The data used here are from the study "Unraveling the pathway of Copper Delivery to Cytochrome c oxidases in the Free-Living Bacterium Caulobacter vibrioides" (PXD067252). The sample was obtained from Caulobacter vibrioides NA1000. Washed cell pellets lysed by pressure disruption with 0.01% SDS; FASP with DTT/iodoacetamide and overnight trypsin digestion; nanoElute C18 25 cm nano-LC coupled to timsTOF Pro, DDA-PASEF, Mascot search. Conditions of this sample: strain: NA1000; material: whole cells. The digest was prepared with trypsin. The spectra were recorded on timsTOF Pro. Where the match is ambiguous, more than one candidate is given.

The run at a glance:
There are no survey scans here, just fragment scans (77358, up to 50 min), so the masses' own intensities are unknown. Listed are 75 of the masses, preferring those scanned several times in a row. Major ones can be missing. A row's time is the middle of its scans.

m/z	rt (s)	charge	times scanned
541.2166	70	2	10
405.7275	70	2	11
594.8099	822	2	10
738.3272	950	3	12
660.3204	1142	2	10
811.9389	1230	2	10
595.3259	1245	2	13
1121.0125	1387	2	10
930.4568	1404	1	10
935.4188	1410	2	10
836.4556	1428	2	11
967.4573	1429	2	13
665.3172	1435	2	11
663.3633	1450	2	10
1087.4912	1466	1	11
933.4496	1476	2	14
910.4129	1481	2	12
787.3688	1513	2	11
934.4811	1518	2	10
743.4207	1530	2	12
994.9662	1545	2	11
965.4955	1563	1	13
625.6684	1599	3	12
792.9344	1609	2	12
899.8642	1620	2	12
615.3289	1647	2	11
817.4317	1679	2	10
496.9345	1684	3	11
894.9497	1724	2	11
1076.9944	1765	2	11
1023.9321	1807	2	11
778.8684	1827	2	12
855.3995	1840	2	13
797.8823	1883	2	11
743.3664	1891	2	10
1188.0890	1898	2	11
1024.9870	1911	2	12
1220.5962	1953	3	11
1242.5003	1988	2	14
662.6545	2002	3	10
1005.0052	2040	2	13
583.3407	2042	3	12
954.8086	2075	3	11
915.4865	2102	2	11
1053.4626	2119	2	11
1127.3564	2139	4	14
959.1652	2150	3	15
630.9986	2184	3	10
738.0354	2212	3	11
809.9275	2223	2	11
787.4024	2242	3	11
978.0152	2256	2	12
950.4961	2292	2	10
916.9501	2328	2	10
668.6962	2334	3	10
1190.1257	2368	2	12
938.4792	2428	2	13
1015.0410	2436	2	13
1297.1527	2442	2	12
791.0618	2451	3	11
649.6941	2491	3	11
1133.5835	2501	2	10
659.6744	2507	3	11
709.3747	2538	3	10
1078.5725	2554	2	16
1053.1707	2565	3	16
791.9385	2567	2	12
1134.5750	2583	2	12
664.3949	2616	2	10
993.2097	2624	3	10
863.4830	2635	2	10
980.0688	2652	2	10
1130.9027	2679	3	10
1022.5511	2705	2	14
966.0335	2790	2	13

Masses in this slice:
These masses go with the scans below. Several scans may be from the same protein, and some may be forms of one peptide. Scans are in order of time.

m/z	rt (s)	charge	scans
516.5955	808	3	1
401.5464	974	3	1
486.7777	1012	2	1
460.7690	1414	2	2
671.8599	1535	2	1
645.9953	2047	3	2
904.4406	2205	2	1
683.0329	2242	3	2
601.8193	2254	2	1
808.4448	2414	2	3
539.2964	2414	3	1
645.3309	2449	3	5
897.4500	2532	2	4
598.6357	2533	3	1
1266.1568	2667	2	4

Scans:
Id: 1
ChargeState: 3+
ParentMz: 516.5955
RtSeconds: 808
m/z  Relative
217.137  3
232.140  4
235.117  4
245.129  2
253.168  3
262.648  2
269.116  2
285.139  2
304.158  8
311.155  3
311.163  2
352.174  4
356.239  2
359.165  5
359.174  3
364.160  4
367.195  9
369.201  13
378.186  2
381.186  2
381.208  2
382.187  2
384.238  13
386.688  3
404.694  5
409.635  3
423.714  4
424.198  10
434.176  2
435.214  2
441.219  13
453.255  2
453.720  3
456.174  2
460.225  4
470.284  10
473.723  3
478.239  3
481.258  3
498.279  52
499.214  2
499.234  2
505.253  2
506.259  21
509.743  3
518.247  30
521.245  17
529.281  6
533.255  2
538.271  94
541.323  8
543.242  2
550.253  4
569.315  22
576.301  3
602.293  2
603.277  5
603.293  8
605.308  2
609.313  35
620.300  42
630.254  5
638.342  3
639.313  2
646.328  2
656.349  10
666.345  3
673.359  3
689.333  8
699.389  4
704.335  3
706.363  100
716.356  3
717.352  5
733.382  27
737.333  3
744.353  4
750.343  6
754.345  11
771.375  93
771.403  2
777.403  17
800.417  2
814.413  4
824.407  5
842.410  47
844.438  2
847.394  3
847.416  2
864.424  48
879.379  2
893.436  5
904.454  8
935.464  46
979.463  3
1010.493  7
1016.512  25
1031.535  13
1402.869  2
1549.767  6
Putative peptide: RLNNASDAPAPHER
Conf.: high
Peak annotations: {"253.17": "b2-NH3", "304.16": "y2", "356.24": "a3", "364.16": "int(PHE)", "384.24": "b3", "424.20": "y3-NH3", "441.22": "y3", "470.28": "a4", "481.26": "b4-NH3", "498.28": "b4", "521.25": "y4-NH3", "538.27": "y4", "541.32": "a5", "569.32": "b5", "609.31": "y5", "638.34": "b6-H2O", "639.31": "b6-NH3", "656.35": "b6", "689.33": "y6-NH3", "706.36": "y6", "754.35": "b7-NH3", "771.38": "b7", "777.40": "y7", "814.41": "a8", "824.41": "b8-H2O", "842.41": "b8", "979.46": "y9", "1010.49": "b10"}

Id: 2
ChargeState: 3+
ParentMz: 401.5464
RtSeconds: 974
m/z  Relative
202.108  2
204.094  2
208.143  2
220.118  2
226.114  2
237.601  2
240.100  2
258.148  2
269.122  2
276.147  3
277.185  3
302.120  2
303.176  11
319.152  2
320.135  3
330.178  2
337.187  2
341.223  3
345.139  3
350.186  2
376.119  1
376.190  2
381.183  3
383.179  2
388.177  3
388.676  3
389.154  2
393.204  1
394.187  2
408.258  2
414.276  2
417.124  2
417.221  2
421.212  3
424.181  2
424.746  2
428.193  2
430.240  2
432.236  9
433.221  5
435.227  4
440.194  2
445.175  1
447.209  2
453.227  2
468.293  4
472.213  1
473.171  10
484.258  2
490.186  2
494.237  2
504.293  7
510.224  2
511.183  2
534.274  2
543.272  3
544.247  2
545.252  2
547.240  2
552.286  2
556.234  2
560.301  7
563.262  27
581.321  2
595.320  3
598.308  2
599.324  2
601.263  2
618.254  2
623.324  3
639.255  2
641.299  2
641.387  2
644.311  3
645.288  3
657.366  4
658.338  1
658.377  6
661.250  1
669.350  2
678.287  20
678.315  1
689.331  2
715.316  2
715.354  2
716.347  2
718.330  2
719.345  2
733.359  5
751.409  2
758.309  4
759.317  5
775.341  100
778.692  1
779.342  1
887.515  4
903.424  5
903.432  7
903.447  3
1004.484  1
Putative peptide: VVTKPDMEQR
Conf.: high
Peak annotations: {"303.18": "y2", "376.12": "int(DME)", "388.18": "y6++", "473.17": "int(PDME)", "494.24": "y8-NH3++", "543.27": "y9-H2O++", "545.25": "y4-H2O", "552.29": "y9++", "563.26": "y4", "661.25": "y5-NH3", "678.29": "y5", "758.31": "y6-NH3", "775.34": "y6", "903.43": "y7", "1004.48": "y8"}

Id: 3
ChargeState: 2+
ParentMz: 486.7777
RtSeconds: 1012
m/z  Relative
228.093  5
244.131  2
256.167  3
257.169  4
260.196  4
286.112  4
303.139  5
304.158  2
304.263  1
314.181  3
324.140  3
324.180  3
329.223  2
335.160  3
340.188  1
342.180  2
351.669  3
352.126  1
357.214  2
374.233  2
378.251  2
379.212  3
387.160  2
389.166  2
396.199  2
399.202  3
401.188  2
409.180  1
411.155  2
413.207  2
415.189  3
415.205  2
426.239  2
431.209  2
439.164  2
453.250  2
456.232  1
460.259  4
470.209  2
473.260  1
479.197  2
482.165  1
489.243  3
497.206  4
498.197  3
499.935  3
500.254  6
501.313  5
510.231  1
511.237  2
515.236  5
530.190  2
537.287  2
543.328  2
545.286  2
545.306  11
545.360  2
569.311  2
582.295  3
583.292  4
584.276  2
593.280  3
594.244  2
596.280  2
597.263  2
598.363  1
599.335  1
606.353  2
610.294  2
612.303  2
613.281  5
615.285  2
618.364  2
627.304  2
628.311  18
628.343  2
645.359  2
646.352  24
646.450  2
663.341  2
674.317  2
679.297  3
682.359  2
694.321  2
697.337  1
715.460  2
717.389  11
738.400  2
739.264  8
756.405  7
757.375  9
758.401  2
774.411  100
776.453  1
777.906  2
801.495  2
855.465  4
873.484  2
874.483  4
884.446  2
Putative peptide: VVGATGNNLK
Conf.: high
Peak annotations: {"256.17": "b3", "260.20": "y2", "342.18": "int(NNL)", "357.21": "y3-NH3", "374.23": "y3", "387.16": "int(TGNN)", "399.20": "int(GNNL)", "545.31": "y5", "582.30": "b7-NH3", "628.34": "y6-H2O", "646.35": "y6", "717.39": "y7", "756.41": "y8-H2O", "757.38": "y8-NH3", "774.41": "y8", "855.47": "y9-H2O", "873.48": "y9"}

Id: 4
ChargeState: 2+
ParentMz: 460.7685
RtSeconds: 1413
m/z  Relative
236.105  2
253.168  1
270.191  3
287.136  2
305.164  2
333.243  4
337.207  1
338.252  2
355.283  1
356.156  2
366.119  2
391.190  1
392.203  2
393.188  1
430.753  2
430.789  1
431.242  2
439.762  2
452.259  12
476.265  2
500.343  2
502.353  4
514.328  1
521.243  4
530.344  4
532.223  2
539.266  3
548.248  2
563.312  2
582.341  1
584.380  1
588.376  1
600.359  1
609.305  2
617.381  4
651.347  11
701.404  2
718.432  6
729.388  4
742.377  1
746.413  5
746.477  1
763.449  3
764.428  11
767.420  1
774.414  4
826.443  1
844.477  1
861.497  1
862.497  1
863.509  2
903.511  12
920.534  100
Putative peptide: RILFSER
Conf.: high
Peak annotations: {"253.17": "b2-NH3", "270.19": "b2", "287.14": "y2-NH3", "355.28": "a3", "391.19": "y3", "452.26": "precursor-NH3++", "521.24": "y4-NH3", "530.34": "b4", "600.36": "b5-NH3", "617.38": "b5", "651.35": "y5", "729.39": "b6-NH3", "746.41": "b6", "764.43": "y6", "920.53": "precursor"}

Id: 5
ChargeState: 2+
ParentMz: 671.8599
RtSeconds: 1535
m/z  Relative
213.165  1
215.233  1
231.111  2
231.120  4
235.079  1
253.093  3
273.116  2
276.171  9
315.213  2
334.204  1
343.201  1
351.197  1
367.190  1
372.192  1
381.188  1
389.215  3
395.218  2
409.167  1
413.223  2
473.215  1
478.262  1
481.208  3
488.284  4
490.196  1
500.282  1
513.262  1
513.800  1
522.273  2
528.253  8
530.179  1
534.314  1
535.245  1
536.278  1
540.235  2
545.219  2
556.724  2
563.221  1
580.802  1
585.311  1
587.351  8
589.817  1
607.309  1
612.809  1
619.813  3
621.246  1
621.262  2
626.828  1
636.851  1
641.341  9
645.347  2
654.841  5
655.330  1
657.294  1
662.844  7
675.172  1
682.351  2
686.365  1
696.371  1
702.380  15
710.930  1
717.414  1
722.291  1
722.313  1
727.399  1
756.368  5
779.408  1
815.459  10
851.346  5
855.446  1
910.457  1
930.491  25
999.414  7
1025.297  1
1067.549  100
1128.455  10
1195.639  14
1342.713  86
Putative peptide: FKHDIDVVVDR
Conf.: high
Peak annotations: {"253.09": "int(HD)", "273.12": "y2-NH3", "276.17": "b2", "372.19": "y3-NH3", "381.19": "int(KHD)", "389.22": "y3", "395.22": "b3-H2O", "481.21": "int(HDID)", "488.28": "y4", "528.25": "b4", "587.35": "y5", "589.82": "y10-NH3++", "641.34": "b5", "702.38": "y6", "756.37": "b6", "815.46": "y7", "930.49": "y8", "1067.55": "y9", "1195.64": "y10", "1342.71": "precursor"}

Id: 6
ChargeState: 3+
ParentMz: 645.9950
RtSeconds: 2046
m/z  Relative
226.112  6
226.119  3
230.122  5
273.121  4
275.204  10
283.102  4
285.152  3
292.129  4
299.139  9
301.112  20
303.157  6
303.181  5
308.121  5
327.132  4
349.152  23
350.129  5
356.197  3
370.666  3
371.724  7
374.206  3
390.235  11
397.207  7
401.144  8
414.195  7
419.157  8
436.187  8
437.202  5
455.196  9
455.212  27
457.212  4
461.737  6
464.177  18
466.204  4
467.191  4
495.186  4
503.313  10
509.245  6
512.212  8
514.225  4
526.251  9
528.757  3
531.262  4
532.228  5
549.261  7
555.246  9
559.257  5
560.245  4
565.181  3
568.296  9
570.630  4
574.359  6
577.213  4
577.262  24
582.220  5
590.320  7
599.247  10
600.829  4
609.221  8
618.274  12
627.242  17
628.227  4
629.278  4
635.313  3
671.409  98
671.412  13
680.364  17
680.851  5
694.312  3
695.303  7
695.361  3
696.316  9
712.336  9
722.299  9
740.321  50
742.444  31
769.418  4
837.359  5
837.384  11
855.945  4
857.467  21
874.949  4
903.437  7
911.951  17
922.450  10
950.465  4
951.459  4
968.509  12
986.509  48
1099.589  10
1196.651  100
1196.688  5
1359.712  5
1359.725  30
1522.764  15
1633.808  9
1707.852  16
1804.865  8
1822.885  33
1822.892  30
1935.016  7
Putative peptide: IDGQYYPIEDAPALDKK
Conf.: high
Peak annotations: {"275.20": "y2", "292.13": "int(QY)", "299.14": "int(YY-CO)", "301.11": "int(DGQ)", "327.13": "int(YY)", "349.15": "int(GQY)", "371.72": "y7++", "374.21": "int(YPI)", "390.24": "y3", "397.21": "int(PALD)", "414.20": "b4", "455.21": "int(PIED)", "464.18": "int(DGQY)", "503.31": "y4", "512.21": "int(GQYY)", "526.25": "int(PIEDA)", "549.26": "a5", "559.26": "b5-H2O", "560.25": "b5-NH3", "574.36": "y5", "577.26": "b5", "590.32": "y11-NH3++", "671.41": "y6", "680.36": "y12++", "740.32": "b6", "742.44": "y7", "837.38": "b7", "857.47": "y8", "903.44": "y16-NH3++", "911.95": "y16++", "950.47": "b8", "968.51": "y9-H2O", "986.51": "y9", "1099.59": "y10", "1196.65": "y11", "1359.71": "y12", "1522.76": "y13", "1633.81": "y14-NH3", "1707.85": "y15", "1804.87": "y16-H2O", "1822.89": "y16"}

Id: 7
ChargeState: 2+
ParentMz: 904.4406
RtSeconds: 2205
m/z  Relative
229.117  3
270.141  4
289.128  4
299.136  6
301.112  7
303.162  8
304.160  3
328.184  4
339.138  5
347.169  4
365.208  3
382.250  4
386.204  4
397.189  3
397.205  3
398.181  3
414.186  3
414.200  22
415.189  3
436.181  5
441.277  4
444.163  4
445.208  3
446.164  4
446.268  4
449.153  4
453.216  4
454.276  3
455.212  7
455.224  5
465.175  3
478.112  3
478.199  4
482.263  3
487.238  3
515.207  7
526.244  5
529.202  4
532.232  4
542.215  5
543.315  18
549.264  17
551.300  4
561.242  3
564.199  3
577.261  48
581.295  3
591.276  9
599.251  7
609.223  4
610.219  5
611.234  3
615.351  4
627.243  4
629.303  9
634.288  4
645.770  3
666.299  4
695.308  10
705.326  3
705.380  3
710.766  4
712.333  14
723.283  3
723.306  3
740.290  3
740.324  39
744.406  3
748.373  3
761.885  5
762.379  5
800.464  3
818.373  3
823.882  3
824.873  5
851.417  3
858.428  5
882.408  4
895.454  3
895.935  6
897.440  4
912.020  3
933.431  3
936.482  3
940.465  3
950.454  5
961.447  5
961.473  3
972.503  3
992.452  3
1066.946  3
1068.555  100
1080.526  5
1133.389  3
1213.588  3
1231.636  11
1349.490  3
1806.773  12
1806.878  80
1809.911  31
Against scan 6, the neutral mass is about 128.10 Da lighter. Shared peaks include that scan's b4, b5, b6 and b8. Shifted by that mass: scan 6's y5 to 446.27 (y4 here), y6 to 543.32 (y5 here), y9 to 858.43 (y8 here), y11 to 1068.56 (y10 here), y12 to 1231.64 (y11 here).
Putative peptide: IDGQYYPIEDAPALDK
Conf.: high
Peak annotations: {"229.12": "b2", "386.20": "a4", "414.20": "b4", "446.27": "y4", "455.21": "int(PIED)", "543.32": "y5", "549.26": "a5", "577.26": "b5", "712.33": "a6", "723.31": "b6-NH3", "740.32": "b6", "761.89": "y13++", "858.43": "y8", "895.45": "precursor-H2O++", "895.94": "precursor-NH3++", "933.43": "b8-NH3", "950.45": "b8", "1068.56": "y10", "1213.59": "y11-H2O", "1231.64": "y11"}

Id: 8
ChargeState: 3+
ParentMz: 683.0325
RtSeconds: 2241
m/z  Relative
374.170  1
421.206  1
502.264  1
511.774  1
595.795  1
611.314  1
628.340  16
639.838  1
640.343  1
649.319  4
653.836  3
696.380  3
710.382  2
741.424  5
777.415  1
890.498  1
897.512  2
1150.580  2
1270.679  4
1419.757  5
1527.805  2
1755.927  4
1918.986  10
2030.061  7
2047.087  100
Putative peptide: KYEVEKPFEGVLPNLER
Conf.: high
Peak annotations: {"374.17": "int(PFE)", "421.21": "b3", "502.26": "b4-H2O", "595.80": "b10-NH3++", "611.31": "y5-NH3", "628.34": "y5", "649.32": "b5", "653.84": "b11++", "710.38": "b12++", "741.42": "y6", "777.42": "b6", "897.51": "y8", "1150.58": "b9", "1270.68": "y11", "1419.76": "b12", "1527.81": "y13", "1755.93": "y15", "1918.99": "y16", "2047.09": "precursor"}

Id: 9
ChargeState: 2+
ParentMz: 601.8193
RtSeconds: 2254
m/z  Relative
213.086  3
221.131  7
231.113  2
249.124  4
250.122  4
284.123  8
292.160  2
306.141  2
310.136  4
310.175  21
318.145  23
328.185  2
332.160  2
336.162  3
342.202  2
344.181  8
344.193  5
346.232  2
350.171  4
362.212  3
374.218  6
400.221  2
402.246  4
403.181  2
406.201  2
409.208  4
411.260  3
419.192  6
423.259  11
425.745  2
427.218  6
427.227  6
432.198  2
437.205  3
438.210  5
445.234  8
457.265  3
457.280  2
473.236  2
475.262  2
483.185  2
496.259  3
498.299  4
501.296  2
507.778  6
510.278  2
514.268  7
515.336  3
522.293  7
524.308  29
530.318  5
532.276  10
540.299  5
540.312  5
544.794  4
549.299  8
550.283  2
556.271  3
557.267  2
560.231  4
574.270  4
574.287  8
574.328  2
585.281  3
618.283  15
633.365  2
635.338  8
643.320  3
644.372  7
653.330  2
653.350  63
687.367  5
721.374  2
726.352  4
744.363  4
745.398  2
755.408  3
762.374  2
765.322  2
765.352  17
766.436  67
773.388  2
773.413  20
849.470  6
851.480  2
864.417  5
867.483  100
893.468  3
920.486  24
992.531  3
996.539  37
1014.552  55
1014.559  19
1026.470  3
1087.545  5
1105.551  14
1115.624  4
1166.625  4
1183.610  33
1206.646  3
Putative peptide: STFTIETLYK
Conf.: high
Peak annotations: {"221.13": "int(TF-CO)", "231.11": "int(TF-H2O)", "249.12": "int(TF)", "310.18": "y2", "318.15": "b3-H2O", "332.16": "int(TFT-H2O)", "344.18": "int(TIE)", "350.17": "int(TFT)", "409.21": "a4", "419.19": "b4-H2O", "423.26": "y3", "437.21": "b4", "457.27": "int(IETL)", "507.78": "y8++", "522.29": "a5", "524.31": "y4", "532.28": "b5-H2O", "549.30": "y9-H2O++", "550.28": "b5", "635.34": "y5-H2O", "653.35": "y5", "762.37": "b7-H2O", "766.44": "y6", "849.47": "y7-H2O", "867.48": "y7", "893.47": "b8", "996.54": "y8-H2O", "1014.55": "y8"}

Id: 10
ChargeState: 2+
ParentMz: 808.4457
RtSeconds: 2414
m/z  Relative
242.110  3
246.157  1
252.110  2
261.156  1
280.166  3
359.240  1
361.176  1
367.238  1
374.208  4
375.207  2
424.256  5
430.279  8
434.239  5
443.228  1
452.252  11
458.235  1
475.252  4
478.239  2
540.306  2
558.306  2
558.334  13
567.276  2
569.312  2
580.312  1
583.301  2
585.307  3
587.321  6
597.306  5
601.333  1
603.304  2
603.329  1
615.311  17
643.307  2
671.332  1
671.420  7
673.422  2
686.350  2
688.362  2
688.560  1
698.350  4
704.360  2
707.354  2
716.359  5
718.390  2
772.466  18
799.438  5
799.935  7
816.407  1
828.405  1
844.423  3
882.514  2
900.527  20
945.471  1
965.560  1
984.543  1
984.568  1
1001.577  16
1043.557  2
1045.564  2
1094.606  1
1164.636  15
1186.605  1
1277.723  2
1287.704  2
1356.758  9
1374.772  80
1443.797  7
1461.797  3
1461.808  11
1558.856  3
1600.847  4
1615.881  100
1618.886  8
Putative peptide: GPSPLYTQTLQALAR
Conf.: high
Peak annotations: {"242.11": "b3", "246.16": "y2", "359.24": "y3", "374.21": "int(PLY)", "424.26": "a5", "430.28": "y4", "434.24": "b5-H2O", "452.25": "b5", "475.25": "int(PLYT)", "558.33": "y5", "587.32": "a6", "597.31": "b6-H2O", "615.31": "b6", "671.42": "y6", "688.36": "a7", "698.35": "b7-H2O", "704.36": "int(PLYTQT)", "716.36": "b7", "772.47": "y7", "799.44": "precursor-H2O++", "799.94": "precursor-NH3++", "844.42": "b8", "882.51": "y8-H2O", "900.53": "y8", "945.47": "b9", "984.54": "y9-NH3", "1001.58": "y9", "1164.64": "y10", "1186.61": "b11", "1277.72": "y11", "1356.76": "y12-H2O", "1374.77": "y12", "1443.80": "y13-H2O", "1461.81": "y13", "1558.86": "y14", "1615.88": "precursor"}

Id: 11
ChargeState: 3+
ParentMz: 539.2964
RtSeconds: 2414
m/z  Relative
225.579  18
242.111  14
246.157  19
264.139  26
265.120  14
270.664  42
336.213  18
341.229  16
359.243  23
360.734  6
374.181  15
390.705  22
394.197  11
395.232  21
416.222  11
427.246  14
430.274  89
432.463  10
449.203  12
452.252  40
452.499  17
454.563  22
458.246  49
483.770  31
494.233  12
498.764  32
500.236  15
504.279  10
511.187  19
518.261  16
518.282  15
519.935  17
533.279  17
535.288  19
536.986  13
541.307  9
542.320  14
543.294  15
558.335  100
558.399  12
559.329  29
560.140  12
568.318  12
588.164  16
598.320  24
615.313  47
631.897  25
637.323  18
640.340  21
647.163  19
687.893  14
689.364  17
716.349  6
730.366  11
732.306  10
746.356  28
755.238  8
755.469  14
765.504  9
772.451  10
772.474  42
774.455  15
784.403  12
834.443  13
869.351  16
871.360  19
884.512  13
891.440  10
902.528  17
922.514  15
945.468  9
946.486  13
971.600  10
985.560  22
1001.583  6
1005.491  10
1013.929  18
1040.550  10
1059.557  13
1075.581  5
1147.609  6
The same neutral mass as scan 10, at another charge and at about the same time. The peaks in common include scan 10's b7, b9, y2, y3, y4, y5, y7 and y9.
Putative peptide: GPSPLYTQTLQALAR
Conf.: high
Peak annotations: {"242.11": "b3", "246.16": "y2", "336.21": "y6++", "341.23": "y3-H2O", "359.24": "y3", "395.23": "int(PSPL)", "430.27": "y4", "452.25": "b5", "541.31": "y5-NH3", "558.34": "y5", "615.31": "b6", "687.89": "y12++", "716.35": "b7", "772.47": "y7", "945.47": "b9", "1001.58": "y9", "1040.55": "b10-H2O", "1147.61": "y10-NH3"}

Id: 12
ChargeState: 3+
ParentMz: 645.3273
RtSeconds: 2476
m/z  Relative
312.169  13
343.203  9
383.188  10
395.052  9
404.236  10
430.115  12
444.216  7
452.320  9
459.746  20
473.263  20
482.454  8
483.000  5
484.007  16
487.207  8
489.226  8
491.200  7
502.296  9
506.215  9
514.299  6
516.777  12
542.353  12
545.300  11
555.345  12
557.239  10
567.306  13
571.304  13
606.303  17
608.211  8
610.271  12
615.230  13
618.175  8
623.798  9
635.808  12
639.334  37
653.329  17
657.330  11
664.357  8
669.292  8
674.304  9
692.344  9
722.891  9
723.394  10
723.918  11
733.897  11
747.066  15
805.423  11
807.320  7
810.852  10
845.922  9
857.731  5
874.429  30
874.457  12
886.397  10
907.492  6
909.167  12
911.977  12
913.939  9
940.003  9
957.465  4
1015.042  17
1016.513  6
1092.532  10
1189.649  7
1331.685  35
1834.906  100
Putative peptide: VSGMDIAEVSMMAIRPAR
Conf.: fairly high
Peak annotations: {"343.20": "y3", "473.26": "y8++", "516.78": "y9++", "639.33": "precursor-H2O+++", "722.89": "y13++", "723.39": "y13++ isotope", "845.92": "y15++", "874.43": "y16++", "1331.69": "y12", "1834.91": "y17"}

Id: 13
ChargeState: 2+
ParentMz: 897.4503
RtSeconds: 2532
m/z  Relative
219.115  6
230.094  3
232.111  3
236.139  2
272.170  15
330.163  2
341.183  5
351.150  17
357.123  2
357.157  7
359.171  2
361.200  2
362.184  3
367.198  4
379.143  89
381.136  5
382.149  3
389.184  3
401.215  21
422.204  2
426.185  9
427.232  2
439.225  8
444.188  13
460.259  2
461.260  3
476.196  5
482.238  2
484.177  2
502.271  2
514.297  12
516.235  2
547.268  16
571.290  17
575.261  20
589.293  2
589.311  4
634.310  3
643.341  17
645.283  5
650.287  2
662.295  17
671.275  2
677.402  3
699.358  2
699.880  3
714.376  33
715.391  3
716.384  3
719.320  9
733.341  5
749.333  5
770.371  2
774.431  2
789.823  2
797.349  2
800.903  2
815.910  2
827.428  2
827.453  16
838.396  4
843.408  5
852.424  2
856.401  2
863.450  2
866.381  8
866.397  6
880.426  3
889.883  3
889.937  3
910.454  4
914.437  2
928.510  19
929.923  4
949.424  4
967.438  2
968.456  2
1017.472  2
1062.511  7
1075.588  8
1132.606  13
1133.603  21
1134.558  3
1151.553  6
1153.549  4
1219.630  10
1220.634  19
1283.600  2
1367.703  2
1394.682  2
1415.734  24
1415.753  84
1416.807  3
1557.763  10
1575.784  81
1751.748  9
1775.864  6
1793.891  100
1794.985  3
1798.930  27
Putative peptide: FAC(cam)PVSGFTIAEIEPR
Conf.: high
Peak annotations: {"219.12": "b2", "272.17": "y2", "341.18": "int(PVSG)", "351.15": "a3", "357.16": "int(C(cam)PV)", "379.14": "b3", "401.22": "y3", "444.19": "int(C(cam)PVS)", "476.20": "b4", "514.30": "y4", "547.27": "a5", "575.26": "b5", "589.29": "int(PVSGFT)", "643.34": "y5", "662.30": "b6", "714.38": "y6", "719.32": "b7", "827.45": "y7", "838.40": "a8", "866.38": "b8", "928.51": "y8", "949.42": "b9-H2O", "967.44": "b9", "1062.51": "b10-H2O", "1075.59": "y9", "1132.61": "y10", "1151.55": "b11", "1219.63": "y11", "1415.75": "y13", "1557.76": "y14-H2O", "1575.78": "y14", "1793.89": "precursor"}

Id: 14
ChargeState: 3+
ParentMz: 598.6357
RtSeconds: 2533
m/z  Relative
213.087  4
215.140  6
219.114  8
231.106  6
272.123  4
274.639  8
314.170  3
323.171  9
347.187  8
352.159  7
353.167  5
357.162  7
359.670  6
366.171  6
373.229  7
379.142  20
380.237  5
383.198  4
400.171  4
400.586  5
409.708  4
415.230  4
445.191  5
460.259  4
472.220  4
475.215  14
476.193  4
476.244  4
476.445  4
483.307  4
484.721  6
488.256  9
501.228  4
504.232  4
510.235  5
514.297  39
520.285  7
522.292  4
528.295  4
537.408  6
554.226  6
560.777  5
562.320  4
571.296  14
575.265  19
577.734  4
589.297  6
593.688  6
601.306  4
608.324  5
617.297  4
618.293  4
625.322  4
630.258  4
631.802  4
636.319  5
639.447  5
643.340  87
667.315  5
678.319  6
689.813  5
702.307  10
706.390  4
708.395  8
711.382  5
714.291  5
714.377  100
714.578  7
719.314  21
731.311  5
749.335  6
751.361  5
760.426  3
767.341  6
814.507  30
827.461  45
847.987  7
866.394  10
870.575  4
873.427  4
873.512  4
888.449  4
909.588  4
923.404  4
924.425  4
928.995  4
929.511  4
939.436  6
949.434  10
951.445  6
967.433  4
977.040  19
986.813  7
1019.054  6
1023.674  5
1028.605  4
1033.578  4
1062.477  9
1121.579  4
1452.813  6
Same neutral mass as scan 13, in a different charge state and at about the same time. The peaks in common include scan 13's b4, b5, b7, b9, y4, y5, y6 and y7.
Putative peptide: FAC(cam)PVSGFTIAEIEPR
Conf.: high
Peak annotations: {"215.14": "int(TI)", "219.11": "b2", "314.17": "int(IAE)", "379.14": "b3", "476.19": "b4", "514.30": "y4", "575.27": "b5", "589.30": "int(PVSGFT)", "643.34": "y5", "714.38": "y6", "719.31": "b7", "827.46": "y7", "939.44": "a9", "967.43": "b9"}

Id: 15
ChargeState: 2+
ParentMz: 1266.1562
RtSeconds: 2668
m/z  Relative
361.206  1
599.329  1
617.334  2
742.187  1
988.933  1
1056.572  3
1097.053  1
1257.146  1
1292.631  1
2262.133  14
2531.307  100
Putative peptide: VGIPYSPATGLPIESQTISQMVDK
Conf.: low
Peak annotations: {"361.21": "y3", "599.33": "b6-H2O", "617.33": "b6", "1056.57": "b11", "1257.15": "precursor-H2O++", "2262.13": "y21", "2531.31": "precursor"}

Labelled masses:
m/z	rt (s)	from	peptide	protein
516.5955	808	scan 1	RLNNASDAPAPHER	uvrA
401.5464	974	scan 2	VVTKPDMEQR	uvrA
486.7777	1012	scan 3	VVGATGNNLK	uvrA
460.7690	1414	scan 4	RILFSER	uvrA
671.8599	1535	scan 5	FKHDIDVVVDR	uvrA
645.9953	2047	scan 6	IDGQYYPIEDAPALDKK	uvrA
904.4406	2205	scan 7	IDGQYYPIEDAPALDK	uvrA
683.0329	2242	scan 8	KYEVEKPFEGVLPNLER	uvrA
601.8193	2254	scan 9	STFTIETLYK	uvrA
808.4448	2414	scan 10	GPSPLYTQTLQALAR	uvrA
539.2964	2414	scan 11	GPSPLYTQTLQALAR	uvrA
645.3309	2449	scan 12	VSGMDIAEVSMMAIRPAR	uvrA
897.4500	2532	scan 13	FAC(cam)PVSGFTIAEIEPR	uvrA
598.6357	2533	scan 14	FAC(cam)PVSGFTIAEIEPR	uvrA
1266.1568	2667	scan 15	VGIPYSPATGLPIESQTISQMVDK (uncertain)	uvrA, if the peptide is right

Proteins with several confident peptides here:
- Scans 1, 2, 3, 4, 5, 6, 7, 8, 9, 10, 11, 12, 13 and 14: 12 peptides of UvrABC system protein A (uvrA, A0A0H3CB72). These scans cover residues 183-220, 252-274, 321-335, 375-391, 431-448, 625-634, 657-666 and 671-684 of its 968 residues. Scan 15 may belong here too.